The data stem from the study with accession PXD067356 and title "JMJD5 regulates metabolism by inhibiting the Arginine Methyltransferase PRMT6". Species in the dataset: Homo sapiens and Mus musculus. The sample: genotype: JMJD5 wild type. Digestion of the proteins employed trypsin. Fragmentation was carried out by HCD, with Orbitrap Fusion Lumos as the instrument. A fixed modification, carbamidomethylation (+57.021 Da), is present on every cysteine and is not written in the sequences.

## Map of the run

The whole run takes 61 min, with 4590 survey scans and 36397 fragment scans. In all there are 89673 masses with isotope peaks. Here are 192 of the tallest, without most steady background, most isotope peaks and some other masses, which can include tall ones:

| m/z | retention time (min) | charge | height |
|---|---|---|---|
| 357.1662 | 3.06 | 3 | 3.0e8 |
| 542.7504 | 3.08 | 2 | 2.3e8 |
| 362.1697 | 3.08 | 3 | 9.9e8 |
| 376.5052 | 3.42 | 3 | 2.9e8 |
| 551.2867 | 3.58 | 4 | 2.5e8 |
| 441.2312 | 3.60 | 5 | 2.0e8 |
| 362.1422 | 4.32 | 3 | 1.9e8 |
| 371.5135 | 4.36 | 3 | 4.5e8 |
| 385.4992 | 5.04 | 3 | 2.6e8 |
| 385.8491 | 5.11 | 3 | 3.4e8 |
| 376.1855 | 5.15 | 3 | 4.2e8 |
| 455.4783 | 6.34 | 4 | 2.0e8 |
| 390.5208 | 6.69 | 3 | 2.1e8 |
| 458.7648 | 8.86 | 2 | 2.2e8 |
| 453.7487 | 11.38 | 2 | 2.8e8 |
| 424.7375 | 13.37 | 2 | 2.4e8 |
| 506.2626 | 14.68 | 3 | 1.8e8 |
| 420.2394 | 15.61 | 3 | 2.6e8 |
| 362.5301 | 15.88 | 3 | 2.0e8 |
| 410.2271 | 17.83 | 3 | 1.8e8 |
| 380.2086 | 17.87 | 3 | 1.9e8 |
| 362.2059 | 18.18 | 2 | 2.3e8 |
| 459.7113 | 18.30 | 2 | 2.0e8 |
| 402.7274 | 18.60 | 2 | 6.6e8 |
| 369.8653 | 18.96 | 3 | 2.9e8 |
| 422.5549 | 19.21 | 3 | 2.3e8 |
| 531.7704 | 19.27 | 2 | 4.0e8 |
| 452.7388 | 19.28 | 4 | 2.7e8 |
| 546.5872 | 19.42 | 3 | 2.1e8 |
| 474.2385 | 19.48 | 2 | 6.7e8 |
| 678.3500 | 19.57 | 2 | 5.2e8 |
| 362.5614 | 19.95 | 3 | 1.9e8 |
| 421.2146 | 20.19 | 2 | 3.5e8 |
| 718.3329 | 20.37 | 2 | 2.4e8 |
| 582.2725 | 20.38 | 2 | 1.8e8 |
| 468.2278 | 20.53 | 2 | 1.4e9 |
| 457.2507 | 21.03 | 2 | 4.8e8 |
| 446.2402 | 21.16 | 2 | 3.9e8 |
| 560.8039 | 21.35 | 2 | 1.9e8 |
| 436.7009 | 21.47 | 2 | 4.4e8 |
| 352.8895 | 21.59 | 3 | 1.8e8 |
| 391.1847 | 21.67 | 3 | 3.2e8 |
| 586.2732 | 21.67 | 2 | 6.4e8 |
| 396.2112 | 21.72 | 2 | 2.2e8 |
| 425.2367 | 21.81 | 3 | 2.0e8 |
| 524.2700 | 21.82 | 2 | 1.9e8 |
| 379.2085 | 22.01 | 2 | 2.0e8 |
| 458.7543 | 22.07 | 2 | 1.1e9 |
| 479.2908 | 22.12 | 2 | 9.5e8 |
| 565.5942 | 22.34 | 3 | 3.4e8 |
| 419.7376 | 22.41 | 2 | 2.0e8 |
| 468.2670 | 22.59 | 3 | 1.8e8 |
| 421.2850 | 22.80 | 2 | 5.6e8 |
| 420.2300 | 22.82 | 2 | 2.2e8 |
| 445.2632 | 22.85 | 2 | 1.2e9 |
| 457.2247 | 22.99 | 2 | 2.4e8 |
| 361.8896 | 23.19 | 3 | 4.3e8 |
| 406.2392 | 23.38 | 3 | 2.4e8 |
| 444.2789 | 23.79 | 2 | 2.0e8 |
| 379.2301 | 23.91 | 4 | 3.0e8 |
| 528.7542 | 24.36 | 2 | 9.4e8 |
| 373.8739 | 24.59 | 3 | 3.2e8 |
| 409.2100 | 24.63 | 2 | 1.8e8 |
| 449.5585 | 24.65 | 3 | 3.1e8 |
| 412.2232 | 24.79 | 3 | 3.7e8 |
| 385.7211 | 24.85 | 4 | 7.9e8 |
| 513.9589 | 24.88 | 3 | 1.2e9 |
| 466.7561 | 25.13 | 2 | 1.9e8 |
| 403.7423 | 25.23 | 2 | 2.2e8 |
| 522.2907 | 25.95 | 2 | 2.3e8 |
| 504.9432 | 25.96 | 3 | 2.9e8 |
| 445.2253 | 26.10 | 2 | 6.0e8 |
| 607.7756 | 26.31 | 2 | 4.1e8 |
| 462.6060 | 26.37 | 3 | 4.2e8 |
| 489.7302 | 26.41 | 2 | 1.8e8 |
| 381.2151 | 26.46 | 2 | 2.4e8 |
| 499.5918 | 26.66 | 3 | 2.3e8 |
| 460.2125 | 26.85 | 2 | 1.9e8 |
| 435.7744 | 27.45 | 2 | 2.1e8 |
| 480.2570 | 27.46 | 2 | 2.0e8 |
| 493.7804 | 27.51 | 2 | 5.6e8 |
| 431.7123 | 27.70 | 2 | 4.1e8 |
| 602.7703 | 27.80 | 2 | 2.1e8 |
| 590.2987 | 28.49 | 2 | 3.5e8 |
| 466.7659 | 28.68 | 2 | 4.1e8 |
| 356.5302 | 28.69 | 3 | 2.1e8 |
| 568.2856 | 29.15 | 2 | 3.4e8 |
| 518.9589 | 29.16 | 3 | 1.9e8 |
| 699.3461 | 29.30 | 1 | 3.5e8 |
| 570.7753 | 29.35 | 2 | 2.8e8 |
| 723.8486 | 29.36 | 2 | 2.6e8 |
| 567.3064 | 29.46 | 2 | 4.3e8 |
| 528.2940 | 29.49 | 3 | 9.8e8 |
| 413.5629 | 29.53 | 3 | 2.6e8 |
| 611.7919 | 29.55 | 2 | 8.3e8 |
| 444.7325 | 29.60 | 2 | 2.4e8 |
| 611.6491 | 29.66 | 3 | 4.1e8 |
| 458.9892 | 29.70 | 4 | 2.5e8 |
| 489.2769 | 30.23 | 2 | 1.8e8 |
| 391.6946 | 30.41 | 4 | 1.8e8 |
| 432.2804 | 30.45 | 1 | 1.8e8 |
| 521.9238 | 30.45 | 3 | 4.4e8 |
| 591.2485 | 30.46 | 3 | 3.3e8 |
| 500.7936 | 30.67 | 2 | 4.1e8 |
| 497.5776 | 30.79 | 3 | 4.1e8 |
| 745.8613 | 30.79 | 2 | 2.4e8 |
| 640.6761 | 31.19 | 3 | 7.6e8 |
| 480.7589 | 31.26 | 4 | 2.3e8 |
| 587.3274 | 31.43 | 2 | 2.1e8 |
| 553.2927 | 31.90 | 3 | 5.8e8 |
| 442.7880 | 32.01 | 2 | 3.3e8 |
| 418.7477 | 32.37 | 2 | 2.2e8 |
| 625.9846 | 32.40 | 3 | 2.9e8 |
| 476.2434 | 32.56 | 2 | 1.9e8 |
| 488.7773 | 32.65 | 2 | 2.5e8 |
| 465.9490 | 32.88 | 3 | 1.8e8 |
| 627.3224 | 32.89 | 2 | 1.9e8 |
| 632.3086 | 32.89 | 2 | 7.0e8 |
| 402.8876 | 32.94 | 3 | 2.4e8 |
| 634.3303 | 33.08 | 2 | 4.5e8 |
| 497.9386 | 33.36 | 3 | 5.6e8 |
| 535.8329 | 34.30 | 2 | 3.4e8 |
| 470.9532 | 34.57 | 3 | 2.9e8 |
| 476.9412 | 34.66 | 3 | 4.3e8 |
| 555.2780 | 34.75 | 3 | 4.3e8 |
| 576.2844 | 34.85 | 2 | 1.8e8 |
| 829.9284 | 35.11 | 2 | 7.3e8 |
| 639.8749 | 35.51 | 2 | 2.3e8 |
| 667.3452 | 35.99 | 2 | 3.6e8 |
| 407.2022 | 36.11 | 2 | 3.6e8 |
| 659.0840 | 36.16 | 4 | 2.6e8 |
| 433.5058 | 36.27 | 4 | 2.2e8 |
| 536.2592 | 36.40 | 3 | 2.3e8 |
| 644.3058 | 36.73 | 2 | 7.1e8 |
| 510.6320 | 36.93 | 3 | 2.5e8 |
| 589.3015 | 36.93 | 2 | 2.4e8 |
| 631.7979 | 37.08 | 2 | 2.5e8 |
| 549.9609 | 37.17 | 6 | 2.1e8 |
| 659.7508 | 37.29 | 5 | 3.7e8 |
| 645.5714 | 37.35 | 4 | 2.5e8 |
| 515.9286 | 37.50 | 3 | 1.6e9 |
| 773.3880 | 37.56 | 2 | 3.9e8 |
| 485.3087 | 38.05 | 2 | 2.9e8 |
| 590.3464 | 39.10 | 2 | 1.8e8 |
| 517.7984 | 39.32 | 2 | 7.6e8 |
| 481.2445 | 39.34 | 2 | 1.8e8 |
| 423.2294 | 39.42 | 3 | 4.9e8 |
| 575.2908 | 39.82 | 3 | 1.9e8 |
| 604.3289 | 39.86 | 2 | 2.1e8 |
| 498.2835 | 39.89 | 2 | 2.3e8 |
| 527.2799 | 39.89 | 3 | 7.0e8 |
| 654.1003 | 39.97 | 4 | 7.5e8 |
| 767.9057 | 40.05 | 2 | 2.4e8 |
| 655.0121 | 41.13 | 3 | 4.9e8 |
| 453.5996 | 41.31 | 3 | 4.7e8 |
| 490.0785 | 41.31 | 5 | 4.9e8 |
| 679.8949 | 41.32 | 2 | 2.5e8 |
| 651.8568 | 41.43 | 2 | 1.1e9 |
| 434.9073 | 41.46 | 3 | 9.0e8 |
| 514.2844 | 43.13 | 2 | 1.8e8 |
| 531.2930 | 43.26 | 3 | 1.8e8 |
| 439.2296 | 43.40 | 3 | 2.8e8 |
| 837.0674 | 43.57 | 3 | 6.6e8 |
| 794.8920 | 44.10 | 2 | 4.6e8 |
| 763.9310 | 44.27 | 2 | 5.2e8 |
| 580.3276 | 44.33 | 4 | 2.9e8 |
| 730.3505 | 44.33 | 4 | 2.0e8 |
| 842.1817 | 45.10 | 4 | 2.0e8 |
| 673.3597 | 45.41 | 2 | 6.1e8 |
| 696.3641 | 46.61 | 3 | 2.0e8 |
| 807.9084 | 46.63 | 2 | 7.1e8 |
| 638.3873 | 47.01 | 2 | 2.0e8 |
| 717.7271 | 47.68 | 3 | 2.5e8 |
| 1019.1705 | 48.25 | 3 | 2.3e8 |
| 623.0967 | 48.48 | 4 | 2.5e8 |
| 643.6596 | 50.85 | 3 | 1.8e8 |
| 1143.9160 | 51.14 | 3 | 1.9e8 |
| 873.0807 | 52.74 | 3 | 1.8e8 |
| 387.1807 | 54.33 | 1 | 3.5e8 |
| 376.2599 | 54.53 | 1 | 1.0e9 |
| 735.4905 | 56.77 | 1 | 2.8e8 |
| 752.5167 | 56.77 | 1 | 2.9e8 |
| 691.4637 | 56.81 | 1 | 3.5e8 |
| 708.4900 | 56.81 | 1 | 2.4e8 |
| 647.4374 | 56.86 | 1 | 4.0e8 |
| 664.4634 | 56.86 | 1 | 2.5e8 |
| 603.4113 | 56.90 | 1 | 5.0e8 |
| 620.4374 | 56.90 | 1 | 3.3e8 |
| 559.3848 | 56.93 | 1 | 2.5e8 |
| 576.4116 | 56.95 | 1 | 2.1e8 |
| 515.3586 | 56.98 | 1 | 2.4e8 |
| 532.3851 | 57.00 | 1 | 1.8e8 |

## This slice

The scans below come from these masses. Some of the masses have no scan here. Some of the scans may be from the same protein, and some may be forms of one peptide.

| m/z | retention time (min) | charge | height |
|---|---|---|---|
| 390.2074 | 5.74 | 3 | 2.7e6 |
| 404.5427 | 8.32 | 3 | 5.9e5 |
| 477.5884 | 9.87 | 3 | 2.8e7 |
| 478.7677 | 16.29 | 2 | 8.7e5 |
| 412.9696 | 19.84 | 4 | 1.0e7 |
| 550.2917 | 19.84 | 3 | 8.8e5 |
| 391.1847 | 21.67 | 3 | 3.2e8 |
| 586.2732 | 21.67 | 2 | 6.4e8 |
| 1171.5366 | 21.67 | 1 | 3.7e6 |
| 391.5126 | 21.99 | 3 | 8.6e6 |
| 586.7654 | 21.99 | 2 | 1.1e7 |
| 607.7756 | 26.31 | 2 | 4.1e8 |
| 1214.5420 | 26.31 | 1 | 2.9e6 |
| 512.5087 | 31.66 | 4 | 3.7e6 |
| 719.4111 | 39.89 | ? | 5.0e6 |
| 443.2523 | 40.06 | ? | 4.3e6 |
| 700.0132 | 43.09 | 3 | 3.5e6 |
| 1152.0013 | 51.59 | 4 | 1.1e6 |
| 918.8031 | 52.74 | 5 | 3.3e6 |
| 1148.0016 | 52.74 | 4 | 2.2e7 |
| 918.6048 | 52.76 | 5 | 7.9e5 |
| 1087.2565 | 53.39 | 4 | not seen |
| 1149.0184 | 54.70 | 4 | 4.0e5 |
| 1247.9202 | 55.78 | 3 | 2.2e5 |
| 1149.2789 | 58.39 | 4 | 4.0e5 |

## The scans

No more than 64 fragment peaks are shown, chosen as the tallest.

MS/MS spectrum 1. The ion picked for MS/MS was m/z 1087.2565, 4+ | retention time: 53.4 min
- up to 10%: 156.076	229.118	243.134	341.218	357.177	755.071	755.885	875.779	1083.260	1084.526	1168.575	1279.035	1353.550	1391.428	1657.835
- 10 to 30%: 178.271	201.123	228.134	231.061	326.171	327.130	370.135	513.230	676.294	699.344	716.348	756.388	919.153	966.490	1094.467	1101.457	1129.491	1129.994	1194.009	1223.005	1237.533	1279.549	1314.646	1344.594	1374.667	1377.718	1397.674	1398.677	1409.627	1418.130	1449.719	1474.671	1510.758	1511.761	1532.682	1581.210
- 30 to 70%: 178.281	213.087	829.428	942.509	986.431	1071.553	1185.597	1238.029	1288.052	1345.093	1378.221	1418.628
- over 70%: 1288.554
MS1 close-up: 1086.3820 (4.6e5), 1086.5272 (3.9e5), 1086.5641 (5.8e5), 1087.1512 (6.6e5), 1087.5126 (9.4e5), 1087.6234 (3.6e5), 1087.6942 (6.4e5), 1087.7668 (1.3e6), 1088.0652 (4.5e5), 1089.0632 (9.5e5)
Top hit: KLSEEEILENPDLFLTSEATDYGRQ(+0.98)LHDDYFYHDEL - 50%; or KLSEEEILENPDLFLTSEATDYGR(+0.98)QLHDDYFYHDEL - 20%; or KLSEEEILENPDLFLTSEATDYGRQLHDDYFYHDEL at M+1 - 15%; or anything else - 15%
Fragment ions, taking the likeliest candidate: 201.123 int. LS, 213.087 int. PD, 229.118 int. DL, 231.061 int. DD, 243.134 y2-H2O, 326.171 int. PDL, 327.130 int. NPD, 357.177 int. LEN, 513.230 y4, 676.294 y5, 699.344 b12^2+, 716.348 b6, 755.885 b13^2+, 756.388 b13^2+ isotope, 829.428 b7, 942.509 b8, 986.431 y7, 1071.553 b9, 1094.467 y17^2+, 1101.457 y8, 1129.994 y18^2+, 1168.575 b10-NH3, 1185.597 b10, 1238.029 y20^2+, 1279.549 y21-H2O^2+, 1288.554 y21^2+, 1345.093 y22^2+, 1353.550 y10, 1397.674 b12, 1398.677 b12 isotope, 1409.627 y23-H2O^2+, 1418.628 y23^2+, 1510.758 b13, 1511.761 b13 isotope, 1532.682 y25^2+, 1581.210 y26^2+, 1657.835 b14

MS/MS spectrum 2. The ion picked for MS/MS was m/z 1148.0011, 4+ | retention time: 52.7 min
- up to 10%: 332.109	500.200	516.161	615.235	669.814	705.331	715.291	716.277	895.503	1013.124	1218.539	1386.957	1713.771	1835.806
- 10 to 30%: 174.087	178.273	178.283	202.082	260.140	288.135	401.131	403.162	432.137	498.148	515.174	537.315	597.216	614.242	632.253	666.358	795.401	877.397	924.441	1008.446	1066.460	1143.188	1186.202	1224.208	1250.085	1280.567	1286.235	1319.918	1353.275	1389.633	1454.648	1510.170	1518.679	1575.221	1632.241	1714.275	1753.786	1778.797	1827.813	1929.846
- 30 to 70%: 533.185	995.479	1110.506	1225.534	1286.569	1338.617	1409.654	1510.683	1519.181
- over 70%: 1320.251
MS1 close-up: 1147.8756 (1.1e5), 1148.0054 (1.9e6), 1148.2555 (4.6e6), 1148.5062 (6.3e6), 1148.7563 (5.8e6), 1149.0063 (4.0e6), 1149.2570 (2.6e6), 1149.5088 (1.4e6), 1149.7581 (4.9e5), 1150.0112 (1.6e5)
Top hit: NSDDTVTWDEYNIQMYDRVIDFDENTALDDAEEESFRK - 99%
Fragment ions: 174.087 a2, 202.082 b2, 260.140 int. TW-CO, 288.135 int. TW, 332.109 int. DDT, 403.162 int. TWD, 432.137 b4, 515.174 b5-H2O, 516.161 b5-NH3, 533.185 b5, 537.315 y4, 614.242 b6-H2O, 632.253 b6, 666.358 y5, 669.814 y11^2+, 705.331 y12^2+, 715.291 b7-H2O, 716.277 b7-NH3, 795.401 y6, 877.397 y15^2+, 924.441 y7, 995.479 y8, 1008.446 y17^2+, 1110.506 y9, 1224.208 y30^3+, 1225.534 y10, 1250.085 y21^2+, 1286.235 y31^3+, 1286.569 y31^3+ isotope, 1319.918 y32^3+, 1338.617 y11, 1409.654 y12, 1454.648 y24^2+, 1510.170 y25-NH3^2+, 1510.683 y25-NH3^2+ isotope, 1518.679 y25^2+, 1519.181 y25^2+ isotope, 1575.221 y26^2+, 1632.241 y27^2+, 1713.771 y28^2+, 1714.275 y28^2+ isotope, 1753.786 y15, 1835.806 y30^2+

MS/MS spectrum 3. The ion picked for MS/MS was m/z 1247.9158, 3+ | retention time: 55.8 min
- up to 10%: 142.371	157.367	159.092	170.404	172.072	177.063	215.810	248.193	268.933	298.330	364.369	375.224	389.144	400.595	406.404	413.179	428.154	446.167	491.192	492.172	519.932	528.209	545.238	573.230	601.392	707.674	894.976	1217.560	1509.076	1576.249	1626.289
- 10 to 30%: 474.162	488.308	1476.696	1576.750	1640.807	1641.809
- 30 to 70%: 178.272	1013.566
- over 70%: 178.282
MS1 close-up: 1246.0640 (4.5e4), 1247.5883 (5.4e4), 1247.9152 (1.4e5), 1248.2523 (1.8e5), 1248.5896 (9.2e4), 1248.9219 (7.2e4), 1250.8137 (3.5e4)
Top hit: NGDGFVSLEEFLGDYRWDPTAN(+0.98)EDPEWILVEK - 80%; or anything else - 20%
Fragment ions: 159.092 imm W, 172.072 b2, 375.224 y3, 413.179 int. PEW, 474.162 b5-NH3, 488.308 y4, 491.192 b5, 528.209 int. DPEW, 573.230 b6-NH3, 601.392 y5, 1013.566 y8, 1217.560 y20^2+, 1476.696 y24^2+, 1576.750 y26^2+, 1626.289 y27^2+, 1641.809 y14

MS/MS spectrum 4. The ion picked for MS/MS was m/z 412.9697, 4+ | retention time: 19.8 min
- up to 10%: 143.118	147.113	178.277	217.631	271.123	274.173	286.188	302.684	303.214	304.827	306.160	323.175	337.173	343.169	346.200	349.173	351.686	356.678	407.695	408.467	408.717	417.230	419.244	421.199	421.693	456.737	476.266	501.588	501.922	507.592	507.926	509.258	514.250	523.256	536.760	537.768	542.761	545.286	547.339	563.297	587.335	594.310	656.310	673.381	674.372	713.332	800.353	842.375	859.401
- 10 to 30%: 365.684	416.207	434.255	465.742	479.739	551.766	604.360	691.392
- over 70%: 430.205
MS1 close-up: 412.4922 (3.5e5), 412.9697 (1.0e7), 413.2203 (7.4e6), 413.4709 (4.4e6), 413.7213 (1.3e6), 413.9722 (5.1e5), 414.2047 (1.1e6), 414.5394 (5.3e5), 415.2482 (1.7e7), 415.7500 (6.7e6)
Top hit: RSRSGEGEVSGLMRK - 99%
Fragment ions: 147.113 y1, 217.631 y3^2+, 274.173 y4^2+, 286.188 y2-NH3, 302.684 y5^2+, 303.214 y2, 337.173 b6^2+, 346.200 y6^2+, 349.173 b10^3+, 356.678 b7-H2O^2+, 365.684 b7^2+, 408.467 parent-H2O^4+, 408.717 parent-NH3^4+, 417.230 y3-NH3, 421.199 b8-H2O^2+, 421.693 b8-NH3^2+, 430.205 b8^2+, 434.255 y3, 479.739 b9^2+, 501.588 b14^3+, 501.922 b14^3+ isotope, 514.250 b10-H2O^2+, 523.256 b10^2+, 542.761 b11-H2O^2+, 547.339 y4, 551.766 b11^2+, 587.335 y5-NH3, 604.360 y5, 656.310 b6-NH3, 673.381 y6-H2O, 674.372 y6-NH3, 691.392 y6, 713.332 b7-NH3, 842.375 b8-NH3, 859.401 b8

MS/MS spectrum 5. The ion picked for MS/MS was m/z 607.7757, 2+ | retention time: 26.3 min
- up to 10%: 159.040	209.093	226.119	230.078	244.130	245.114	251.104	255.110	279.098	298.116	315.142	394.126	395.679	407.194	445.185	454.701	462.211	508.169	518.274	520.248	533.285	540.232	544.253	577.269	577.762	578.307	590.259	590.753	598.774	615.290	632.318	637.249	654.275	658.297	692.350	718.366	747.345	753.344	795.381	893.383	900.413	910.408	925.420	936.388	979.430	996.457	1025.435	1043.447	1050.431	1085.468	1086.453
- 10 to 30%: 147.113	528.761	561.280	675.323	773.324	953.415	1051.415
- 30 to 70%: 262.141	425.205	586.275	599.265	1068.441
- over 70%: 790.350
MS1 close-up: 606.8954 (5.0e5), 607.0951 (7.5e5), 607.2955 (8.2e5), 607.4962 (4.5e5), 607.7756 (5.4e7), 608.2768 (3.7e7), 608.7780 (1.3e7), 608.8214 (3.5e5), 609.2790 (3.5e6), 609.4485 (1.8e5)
Top hit: (+43.01)-DRFVNDYDK - 90%
Fragment ions: 147.113 y1, 159.040 b1, 230.078 int. ND, 244.130 y2-H2O, 245.114 y2-NH3, 251.104 int. DY-CO, 262.141 y2, 279.098 int. DY, 298.116 b2-NH3, 315.142 b2, 394.126 int. DYD, 395.679 b6^2+, 407.194 y3-H2O, 425.205 y3, 445.185 b3-NH3, 462.211 b3, 508.169 int. NDYD, 520.248 y8-NH3^2+, 528.761 y8^2+, 533.285 a4, 540.232 y4, 544.253 b4-NH3, 561.280 b4, 598.774 parent-H2O^2+, 599.265 parent-NH3^2+, 637.249 y5-NH3, 654.275 y5, 658.297 b5-NH3, 675.323 b5, 753.344 y6, 773.324 b6-NH3, 790.350 b6, 900.413 y7, 925.420 a7, 936.388 b7-NH3, 953.415 b7, 1050.431 b8-H2O, 1051.415 b8-NH3, 1068.441 b8

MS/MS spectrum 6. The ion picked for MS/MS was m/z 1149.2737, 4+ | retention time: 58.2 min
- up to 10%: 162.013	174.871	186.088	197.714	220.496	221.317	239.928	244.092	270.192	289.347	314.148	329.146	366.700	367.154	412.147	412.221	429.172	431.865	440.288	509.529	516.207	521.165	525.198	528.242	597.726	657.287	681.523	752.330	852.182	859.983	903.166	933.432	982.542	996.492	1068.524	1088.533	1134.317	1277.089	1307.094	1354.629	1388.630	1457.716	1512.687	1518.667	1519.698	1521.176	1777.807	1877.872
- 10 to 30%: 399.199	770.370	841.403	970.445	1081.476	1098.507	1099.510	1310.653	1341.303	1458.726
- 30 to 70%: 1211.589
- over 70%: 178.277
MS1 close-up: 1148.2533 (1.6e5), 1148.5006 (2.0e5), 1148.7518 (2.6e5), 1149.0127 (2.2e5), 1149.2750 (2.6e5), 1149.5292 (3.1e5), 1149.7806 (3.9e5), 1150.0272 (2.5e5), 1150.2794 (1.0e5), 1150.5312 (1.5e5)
Top hit: unidentified

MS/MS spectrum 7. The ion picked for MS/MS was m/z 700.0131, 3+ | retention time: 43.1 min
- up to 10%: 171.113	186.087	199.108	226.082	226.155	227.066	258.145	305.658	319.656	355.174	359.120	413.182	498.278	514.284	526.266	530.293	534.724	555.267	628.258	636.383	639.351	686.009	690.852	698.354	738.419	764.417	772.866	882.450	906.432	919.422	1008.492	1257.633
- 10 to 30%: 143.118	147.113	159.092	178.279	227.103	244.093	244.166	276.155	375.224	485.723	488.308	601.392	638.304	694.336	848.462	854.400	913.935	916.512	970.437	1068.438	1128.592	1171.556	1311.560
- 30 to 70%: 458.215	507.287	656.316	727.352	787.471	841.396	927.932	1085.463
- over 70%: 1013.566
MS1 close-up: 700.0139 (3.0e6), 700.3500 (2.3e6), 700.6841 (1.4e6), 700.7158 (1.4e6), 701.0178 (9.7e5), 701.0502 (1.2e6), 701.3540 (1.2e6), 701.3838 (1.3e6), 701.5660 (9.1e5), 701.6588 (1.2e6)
Top hit: RWDPTANEDPEWILVEK - 99%
Fragment ions: 147.113 y1, 159.092 imm W, 171.113 int. PT-CO, 186.087 int. AN, 199.108 int. PT, 226.082 int. NE-H2O, 227.103 int. PE, 244.093 int. NE, 258.145 y2-H2O, 276.155 y2, 319.656 b5-H2O^2+, 355.174 b6-H2O^2+, 359.120 int. NED, 375.224 y3, 413.182 int. PEW, 458.215 b3, 485.723 b8^2+, 488.308 y4, 498.278 y8-H2O^2+, 507.287 y8^2+, 526.266 int. PEWI, 534.724 b9-NH3^2+, 555.267 b4, 601.392 y5, 628.258 int. PTANED, 638.304 b5-H2O, 639.351 int. PEWIL, 656.316 b5, 694.336 parent-NH3^3+, 727.352 b6, 738.419 int. PEWILV, 787.471 y6, 841.396 b7, 916.512 y7, 970.437 b8, 1013.566 y8, 1068.438 b9-NH3, 1085.463 b9, 1128.592 y9, 1257.633 y10, 1311.560 b11

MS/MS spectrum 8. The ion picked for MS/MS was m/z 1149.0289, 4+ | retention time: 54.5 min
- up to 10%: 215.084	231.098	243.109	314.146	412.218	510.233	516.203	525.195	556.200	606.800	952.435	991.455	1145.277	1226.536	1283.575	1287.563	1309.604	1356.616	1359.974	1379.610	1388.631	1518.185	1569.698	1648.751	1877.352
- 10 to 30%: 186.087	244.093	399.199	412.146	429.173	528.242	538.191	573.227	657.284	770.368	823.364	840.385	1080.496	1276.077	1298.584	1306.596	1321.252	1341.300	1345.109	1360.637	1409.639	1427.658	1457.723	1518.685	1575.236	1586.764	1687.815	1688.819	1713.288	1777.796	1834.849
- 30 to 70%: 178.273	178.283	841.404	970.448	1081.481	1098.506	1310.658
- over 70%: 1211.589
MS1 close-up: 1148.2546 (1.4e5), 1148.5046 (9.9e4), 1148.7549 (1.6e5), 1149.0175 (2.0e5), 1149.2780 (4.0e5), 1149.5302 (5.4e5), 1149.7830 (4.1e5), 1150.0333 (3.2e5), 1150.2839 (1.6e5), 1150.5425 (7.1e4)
Top hit: ANQDSGPGLSLEEFIAFEHPEEVDYMTEFVIQEALEEHDK - 99%
Fragment ions: 186.087 b2, 231.098 int. TE, 243.109 int. NQ, 244.093 int. QD, 314.146 b3, 399.199 y3, 412.146 b4-NH3, 429.173 b4, 510.233 y4-H2O, 516.203 b5, 528.242 y4, 556.200 b6-NH3, 573.227 b6, 657.284 y5, 770.368 y6, 823.364 b9-NH3, 840.385 b9, 841.404 y7, 952.435 y8-H2O, 970.448 y8, 991.455 y16^2+, 1080.496 y9-H2O, 1081.481 y9-NH3, 1098.506 y9, 1211.589 y10, 1276.077 y21^2+, 1298.584 b13, 1306.596 b24^2+, 1310.658 y11, 1359.974 y35^3+, 1379.610 b25-NH3^2+, 1457.723 y12, 1518.185 y25^2+, 1518.685 y25^2+ isotope, 1586.764 y13, 1687.815 y14, 1688.819 y14 isotope, 1877.352 y31^2+

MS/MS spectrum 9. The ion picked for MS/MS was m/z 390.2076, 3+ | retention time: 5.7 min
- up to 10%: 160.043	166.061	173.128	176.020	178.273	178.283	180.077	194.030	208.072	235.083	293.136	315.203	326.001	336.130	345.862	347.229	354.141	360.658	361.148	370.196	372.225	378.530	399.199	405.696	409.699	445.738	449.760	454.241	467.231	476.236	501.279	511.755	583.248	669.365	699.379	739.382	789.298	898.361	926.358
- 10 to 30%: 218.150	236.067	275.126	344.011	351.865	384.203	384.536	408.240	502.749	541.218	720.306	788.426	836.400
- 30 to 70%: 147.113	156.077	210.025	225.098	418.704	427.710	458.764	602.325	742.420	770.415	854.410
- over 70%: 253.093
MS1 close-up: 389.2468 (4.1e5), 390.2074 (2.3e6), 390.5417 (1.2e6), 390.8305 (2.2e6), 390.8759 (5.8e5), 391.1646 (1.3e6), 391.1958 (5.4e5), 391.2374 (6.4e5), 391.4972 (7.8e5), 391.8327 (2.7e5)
Top hit: DHTVRSTGPAK - 99%
Fragment ions: 147.113 y1, 218.150 y2, 225.098 a2, 235.083 b2-H2O, 253.093 b2, 315.203 y3, 336.130 b3-H2O, 351.865 y10^3+, 354.141 b3, 372.225 y4, 384.203 parent-H2O^3+, 384.536 parent-H2O^3+ isotope, 399.199 b7^2+, 408.240 y8^2+, 418.704 b8-H2O^2+, 427.710 b8^2+, 449.760 y9-H2O^2+, 458.764 y9^2+, 467.231 b9-H2O^2+, 476.236 b9^2+, 502.749 b10-H2O^2+, 511.755 b10^2+, 699.379 y7-NH3, 836.400 b8-H2O, 854.410 b8

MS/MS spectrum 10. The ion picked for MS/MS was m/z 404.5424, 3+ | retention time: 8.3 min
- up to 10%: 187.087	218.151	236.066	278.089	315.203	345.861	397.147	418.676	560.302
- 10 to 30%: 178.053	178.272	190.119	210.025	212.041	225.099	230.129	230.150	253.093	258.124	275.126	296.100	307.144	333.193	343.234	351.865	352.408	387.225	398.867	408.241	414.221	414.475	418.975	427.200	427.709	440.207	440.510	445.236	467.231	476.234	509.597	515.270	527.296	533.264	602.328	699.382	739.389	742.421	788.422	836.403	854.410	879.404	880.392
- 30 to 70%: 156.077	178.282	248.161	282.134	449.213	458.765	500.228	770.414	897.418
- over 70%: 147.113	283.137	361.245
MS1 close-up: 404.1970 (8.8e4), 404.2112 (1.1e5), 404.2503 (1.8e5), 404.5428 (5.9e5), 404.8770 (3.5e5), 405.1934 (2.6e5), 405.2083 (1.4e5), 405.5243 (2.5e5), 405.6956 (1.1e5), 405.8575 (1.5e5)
Compared with scan 9, the neutral mass is about 43.00 Da heavier. The peaks in common include scan 9's y1, y2, y3, y8^2+, y9^2+ and y10^3+. Shifted by that mass, divided by the ion's charge: that scan's b2 to 296.100, b3 to 397.147, b8 to 897.418, b8^2+ to 449.213.
Top hit: (+43.01)-DHTVRSTGPAK - 80%; or anything else - 20%
Fragment ions: 147.113 y1, 218.151 y2, 278.089 b2-H2O, 296.100 b2, 315.203 y3, 351.865 y10^3+, 397.147 b3, 398.867 parent-NH3^3+, 408.241 y8^2+, 440.207 b8-H2O^2+, 449.213 b8^2+, 458.765 y9^2+, 527.296 y10^2+, 560.302 y6, 699.382 y7-NH3, 879.404 b8-H2O, 880.392 b8-NH3, 897.418 b8

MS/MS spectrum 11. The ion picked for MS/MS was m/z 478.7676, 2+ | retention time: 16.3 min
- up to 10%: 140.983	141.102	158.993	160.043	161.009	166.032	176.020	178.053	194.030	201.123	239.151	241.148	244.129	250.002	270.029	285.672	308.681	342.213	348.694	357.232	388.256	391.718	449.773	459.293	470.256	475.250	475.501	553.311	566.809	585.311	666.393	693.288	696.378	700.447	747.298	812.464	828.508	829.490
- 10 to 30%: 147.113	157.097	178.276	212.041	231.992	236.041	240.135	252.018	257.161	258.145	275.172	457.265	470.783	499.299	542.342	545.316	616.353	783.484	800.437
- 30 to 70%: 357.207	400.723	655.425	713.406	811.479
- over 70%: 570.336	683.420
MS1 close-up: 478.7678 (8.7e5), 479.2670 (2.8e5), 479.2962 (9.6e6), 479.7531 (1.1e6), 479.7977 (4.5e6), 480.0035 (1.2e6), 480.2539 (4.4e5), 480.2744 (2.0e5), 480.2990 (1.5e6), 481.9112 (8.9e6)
Top hit: (+43.01)-LSPANQRK - 65%; or (+43.01)-LSPANRQK - 20%; or anything else - 15%
The peaks leave doubt about the order of one residue pair.
Fragment ions, taking the likeliest candidate: 147.113 y1, 157.097 b1, 244.129 b2, 308.681 y5^2+, 348.694 y6-NH3^2+, 357.207 y6^2+, 391.718 y7-H2O^2+, 400.723 y7^2+, 470.256 parent-NH3^2+, 545.316 y4, 616.353 y5, 696.378 y6-NH3, 713.406 y6, 800.437 y7

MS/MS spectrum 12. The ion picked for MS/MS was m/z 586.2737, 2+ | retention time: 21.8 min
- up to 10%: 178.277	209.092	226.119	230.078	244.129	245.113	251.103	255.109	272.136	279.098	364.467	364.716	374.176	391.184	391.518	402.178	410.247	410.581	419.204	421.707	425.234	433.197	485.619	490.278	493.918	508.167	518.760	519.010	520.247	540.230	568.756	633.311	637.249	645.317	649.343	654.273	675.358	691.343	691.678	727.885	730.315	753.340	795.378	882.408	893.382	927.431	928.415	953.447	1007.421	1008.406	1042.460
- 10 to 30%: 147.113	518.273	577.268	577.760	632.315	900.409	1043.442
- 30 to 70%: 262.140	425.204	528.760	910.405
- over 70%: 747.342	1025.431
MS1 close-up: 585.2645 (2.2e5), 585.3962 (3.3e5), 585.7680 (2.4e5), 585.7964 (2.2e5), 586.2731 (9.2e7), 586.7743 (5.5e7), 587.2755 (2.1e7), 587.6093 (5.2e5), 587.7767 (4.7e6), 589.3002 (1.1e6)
Against scan 5, this peptide measures about 43.00 Da lighter. Recurring here: that scan's y1, y2, y3, y4, y5, y6, y7 and y8^2+. Shifted by that mass: scan 5's b2 to 272.136, b3 to 419.204, b4 to 518.273, b5 to 632.315, b6 to 747.342.
Top hit: DRFVNDYDK - 99%
Fragment ions: 147.113 y1, 230.078 int. ND, 244.129 y2-H2O, 245.113 y2-NH3, 251.103 int. DY-CO, 255.109 b2-NH3, 262.140 y2, 272.136 b2, 279.098 int. DY, 374.176 b6^2+, 402.178 b3-NH3, 419.204 b3, 425.204 y3, 490.278 a4, 508.167 int. NDYD, 518.273 b4, 520.247 y8-NH3^2+, 528.760 y8^2+, 540.230 y4, 577.268 parent-H2O^2+, 577.760 parent-NH3^2+, 632.315 b5, 637.249 y5-NH3, 654.273 y5, 730.315 b6-NH3, 747.342 b6, 753.340 y6, 882.408 a7, 893.382 b7-NH3, 900.409 y7, 910.405 b7, 1007.421 b8-H2O, 1008.406 b8-NH3, 1025.431 b8

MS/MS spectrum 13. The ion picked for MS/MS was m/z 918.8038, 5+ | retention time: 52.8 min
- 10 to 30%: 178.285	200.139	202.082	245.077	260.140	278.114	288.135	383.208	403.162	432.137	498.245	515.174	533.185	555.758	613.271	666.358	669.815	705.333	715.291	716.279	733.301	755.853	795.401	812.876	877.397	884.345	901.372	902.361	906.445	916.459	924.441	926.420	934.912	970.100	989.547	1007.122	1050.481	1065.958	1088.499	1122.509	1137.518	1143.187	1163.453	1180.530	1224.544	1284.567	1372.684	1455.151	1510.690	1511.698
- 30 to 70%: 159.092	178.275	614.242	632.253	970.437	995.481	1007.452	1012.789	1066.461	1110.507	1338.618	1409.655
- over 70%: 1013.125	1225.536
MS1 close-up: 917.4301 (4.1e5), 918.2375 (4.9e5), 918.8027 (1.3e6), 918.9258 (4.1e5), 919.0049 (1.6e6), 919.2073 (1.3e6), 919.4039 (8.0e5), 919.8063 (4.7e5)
Against scan 2, this peptide measures about 1.01 Da heavier. The peaks in common include that scan's y8, y9, y10, y11, y11^2+, y12, y12^2+ and y15^2+. Shifted by that mass, divided by the ion's charge: scan 2's y24^2+ to 1455.151, y30^3+ to 1224.544.
Top hit: NSDDTVTWDEYNIQMYDR(+0.98)VIDFDENTALDDAEEESFRK - 80%; or NSDDTVTWDEYNIQMYDRVIDFDENTALDDAEEESFRK at M+1 - 10%
The extra dalton could be deamidation or an isotope peak.
Fragment ions, taking the likeliest candidate: 159.092 imm W, 202.082 b2, 245.077 int. DE, 260.140 int. TW-CO, 278.114 int. YN, 288.135 int. TW, 403.162 int. TWD, 432.137 b4, 498.245 y8^2+, 515.174 b5-H2O, 533.185 b5, 555.758 y9^2+, 613.271 y10^2+, 614.242 b6-H2O, 632.253 b6, 666.358 y5, 669.815 y11^2+, 705.333 y12^2+, 715.291 b7-H2O, 716.279 b7-NH3, 733.301 b7, 755.853 y13^2+, 795.401 y6, 812.876 y14^2+, 877.397 y15^2+, 901.372 b8-H2O, 902.361 b8-NH3, 924.441 y7, 934.912 y16^2+, 970.437 y24^3+, 995.481 y8, 1013.125 y25^3+, 1065.958 y18^2+, 1066.461 y18^2+ isotope, 1110.507 y9, 1122.509 y19^2+, 1143.187 y28^3+, 1163.453 b10, 1224.544 y30^3+, 1225.536 y10, 1338.618 y11, 1409.655 y12, 1455.151 y24^2+

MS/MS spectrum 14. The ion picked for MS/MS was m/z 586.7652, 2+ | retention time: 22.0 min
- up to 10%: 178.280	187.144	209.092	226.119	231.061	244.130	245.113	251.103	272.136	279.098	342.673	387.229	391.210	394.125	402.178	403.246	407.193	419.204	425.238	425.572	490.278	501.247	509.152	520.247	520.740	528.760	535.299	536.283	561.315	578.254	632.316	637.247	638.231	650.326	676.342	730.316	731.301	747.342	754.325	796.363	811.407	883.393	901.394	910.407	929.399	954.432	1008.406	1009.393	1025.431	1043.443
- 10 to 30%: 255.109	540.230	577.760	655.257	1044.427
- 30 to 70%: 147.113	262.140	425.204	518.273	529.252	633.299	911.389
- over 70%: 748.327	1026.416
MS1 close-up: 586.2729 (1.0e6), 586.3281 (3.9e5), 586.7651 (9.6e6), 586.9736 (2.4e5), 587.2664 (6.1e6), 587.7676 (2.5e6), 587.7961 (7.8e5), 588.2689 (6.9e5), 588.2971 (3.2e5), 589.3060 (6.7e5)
Compared with scan 12, this peptide measures about 0.98 Da heavier. The peaks in common include that scan's b2, b3, b4, y1, y2, y3 and y4. Moved by the same mass: scan 12's b5 to 633.299, b6 to 748.327, b7 to 911.389, b8 to 1026.416, y5 to 655.257.
Top hit: DRFVN(+0.98)DYDK - 99%
Fragment ions: 147.113 y1, 231.061 int. N(+0.98)D, 244.130 y2-H2O, 245.113 y2-NH3, 251.103 int. DY-CO, 255.109 b2-NH3, 262.140 y2, 272.136 b2, 279.098 int. DY, 391.210 a3, 394.125 int. N(+0.98)DY, 402.178 b3-NH3, 403.246 int. RFV, 407.193 y3-H2O, 419.204 b3, 425.204 y3, 490.278 a4, 501.247 b4-NH3, 509.152 int. N(+0.98)DYD, 518.273 b4, 520.247 y8-H2O^2+, 520.740 y8-NH3^2+, 529.252 y8^2+, 540.230 y4, 577.760 parent-H2O^2+, 578.254 parent-NH3^2+, 633.299 b5, 637.247 y5-H2O, 638.231 y5-NH3, 655.257 y5, 730.316 b6-H2O, 731.301 b6-NH3, 748.327 b6, 754.325 y6, 883.393 a7, 901.394 y7, 911.389 b7, 1008.406 b8-H2O, 1009.393 b8-NH3, 1026.416 b8

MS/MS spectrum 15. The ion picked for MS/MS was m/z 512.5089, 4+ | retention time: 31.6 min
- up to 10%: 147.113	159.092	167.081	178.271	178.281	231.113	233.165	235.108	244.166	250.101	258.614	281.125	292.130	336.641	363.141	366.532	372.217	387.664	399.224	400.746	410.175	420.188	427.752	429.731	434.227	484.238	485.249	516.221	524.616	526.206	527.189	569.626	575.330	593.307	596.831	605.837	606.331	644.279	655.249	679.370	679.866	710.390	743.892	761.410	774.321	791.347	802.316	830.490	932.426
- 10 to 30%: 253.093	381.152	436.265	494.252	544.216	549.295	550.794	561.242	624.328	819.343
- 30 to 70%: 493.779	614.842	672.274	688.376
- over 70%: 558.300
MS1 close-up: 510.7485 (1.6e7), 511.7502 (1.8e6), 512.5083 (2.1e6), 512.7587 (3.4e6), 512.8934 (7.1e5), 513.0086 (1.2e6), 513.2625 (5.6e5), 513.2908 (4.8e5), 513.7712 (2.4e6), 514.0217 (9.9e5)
Top hit: DHQYQFLEDAVRNQRK - 99%
Fragment ions: 147.113 y1, 253.093 b2, 292.130 int. QY, 336.641 b5^2+, 363.141 b3-H2O, 381.152 b3, 400.746 y6^2+, 410.175 b6^2+, 420.188 int. QYQ, 427.752 y7-NH3^2+, 436.265 y7^2+, 493.779 y8^2+, 516.221 a4, 526.206 b4-H2O, 527.189 b4-NH3, 544.216 b4, 549.295 y9-H2O^2+, 558.300 y9^2+, 605.837 y10-H2O^2+, 606.331 y10-NH3^2+, 614.842 y10^2+, 644.279 a5, 655.249 b5-NH3, 672.274 b5, 679.370 y11-H2O^2+, 679.866 y11-NH3^2+, 688.376 y11^2+, 743.892 y12-NH3^2+, 791.347 a6, 802.316 b6-NH3, 819.343 b6, 932.426 b7

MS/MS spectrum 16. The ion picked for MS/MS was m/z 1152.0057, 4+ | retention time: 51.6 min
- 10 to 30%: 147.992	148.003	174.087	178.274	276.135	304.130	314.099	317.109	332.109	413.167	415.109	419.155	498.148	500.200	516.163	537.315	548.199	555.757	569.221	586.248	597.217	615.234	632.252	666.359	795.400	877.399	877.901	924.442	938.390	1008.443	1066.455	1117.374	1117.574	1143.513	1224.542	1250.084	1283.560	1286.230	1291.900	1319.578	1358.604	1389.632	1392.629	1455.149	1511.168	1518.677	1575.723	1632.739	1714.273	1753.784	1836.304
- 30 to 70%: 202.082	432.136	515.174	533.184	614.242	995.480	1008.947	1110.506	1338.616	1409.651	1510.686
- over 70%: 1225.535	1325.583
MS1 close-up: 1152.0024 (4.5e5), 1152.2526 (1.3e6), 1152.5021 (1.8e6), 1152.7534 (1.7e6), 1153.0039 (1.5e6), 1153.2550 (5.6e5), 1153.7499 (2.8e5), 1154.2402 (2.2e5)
Against scan 2, this peptide measures about 16.02 Da heavier. The peaks in common include that scan's y9, y10, y11, y12, y15, y15^2+, y17^2+ and y21^2+.
Top hit: NSDDTVTWDEYNIQM(+15.99)YDRVIDFDENTALDDAEEESFRK - 80%; or NSDDTVTW(+15.99)DEYNIQMYDRVIDFDENTALDDAEEESFRK - 10%
Same sequence; the site is what is uncertain.
Fragment ions, taking the likeliest candidate: 174.087 a2, 202.082 b2, 314.099 int. DDT-H2O, 317.109 b3, 332.109 int. DDT, 415.109 b4-NH3, 432.136 b4, 515.174 b5-H2O, 533.184 b5, 537.315 y4, 555.757 y9^2+, 614.242 b6-H2O, 632.252 b6, 666.359 y5, 795.400 y6, 877.399 y15^2+, 877.901 y15^2+ isotope, 924.442 y7, 995.480 y8, 1008.443 y17^2+, 1008.947 y17^2+ isotope, 1110.506 y9, 1225.535 y10, 1250.084 y21^2+, 1338.616 y11, 1392.629 y12-NH3, 1409.651 y12, 1753.784 y15

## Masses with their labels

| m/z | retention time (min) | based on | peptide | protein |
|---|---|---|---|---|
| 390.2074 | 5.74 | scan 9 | DHTVRSTGPAK | TRIM28 |
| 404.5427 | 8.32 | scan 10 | (+43.01)-DHTVRSTGPAK (uncertain) | TRIM28, if the peptide is right |
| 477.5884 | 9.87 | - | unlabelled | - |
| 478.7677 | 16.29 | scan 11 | (+43.01)-LSPANQRK (uncertain) | TRIM28, if the peptide is right |
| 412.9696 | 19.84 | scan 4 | RSRSGEGEVSGLMRK | TRIM28 |
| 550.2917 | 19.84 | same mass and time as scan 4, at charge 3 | RSRSGEGEVSGLMRK | TRIM28 |
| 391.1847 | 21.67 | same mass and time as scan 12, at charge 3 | DRFVNDYDK | RCN2 |
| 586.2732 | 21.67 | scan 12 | DRFVNDYDK | RCN2 |
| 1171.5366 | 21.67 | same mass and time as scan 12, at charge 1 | DRFVNDYDK | RCN2 |
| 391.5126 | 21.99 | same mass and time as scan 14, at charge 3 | DRFVN(+0.98)DYDK | RCN2 |
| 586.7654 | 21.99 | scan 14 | DRFVN(+0.98)DYDK | RCN2 |
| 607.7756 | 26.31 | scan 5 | (+43.01)-DRFVNDYDK | RCN2 |
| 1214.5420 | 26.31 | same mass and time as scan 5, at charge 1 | (+43.01)-DRFVNDYDK | RCN2 |
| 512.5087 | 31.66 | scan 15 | DHQYQFLEDAVRNQRK | TRIM28 |
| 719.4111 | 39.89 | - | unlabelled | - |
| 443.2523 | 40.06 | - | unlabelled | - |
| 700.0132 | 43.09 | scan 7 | RWDPTANEDPEWILVEK | RCN2 |
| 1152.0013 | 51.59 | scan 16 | NSDDTVTWDEYNIQM(+15.99)YDRVIDFDENTALDDAEEESFRK (site uncertain) | RCN2 |
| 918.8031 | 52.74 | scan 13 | NSDDTVTWDEYNIQMYDR(+0.98)VIDFDENTALDDAEEESFRK (uncertain) | RCN2 |
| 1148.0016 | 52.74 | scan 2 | NSDDTVTWDEYNIQMYDRVIDFDENTALDDAEEESFRK | RCN2 |
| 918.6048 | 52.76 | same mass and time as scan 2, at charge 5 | NSDDTVTWDEYNIQMYDRVIDFDENTALDDAEEESFRK | RCN2 |
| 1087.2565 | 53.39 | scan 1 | KLSEEEILENPDLFLTSEATDYGRQ(+0.98)LHDDYFYHDEL (modification uncertain) | RCN2 |
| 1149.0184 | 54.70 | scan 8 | ANQDSGPGLSLEEFIAFEHPEEVDYMTEFVIQEALEEHDK | RCN2 |
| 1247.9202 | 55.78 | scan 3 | NGDGFVSLEEFLGDYRWDPTAN(+0.98)EDPEWILVEK (uncertain) | RCN2, if the peptide is right |
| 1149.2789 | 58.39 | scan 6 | unlabelled | - |

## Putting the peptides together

- Scans 1, 2, 5, 7, 8, 12, 13, 14 and 16: 5 peptides of Reticulocalbin-2 (RCN2, Q14257). These scans cover residues 112-149, 161-200, 216-241 and 282-317 of its 317 residues. Scan 3 may belong here too.
- Scans 4, 9 and 15: 3 peptides of Transcription intermediary factor 1-beta (TRIM28, Q13263). These scans cover residues 189-199, 239-254 and 470-484 of its 835 residues. Scans 10 and 11 may belong here too.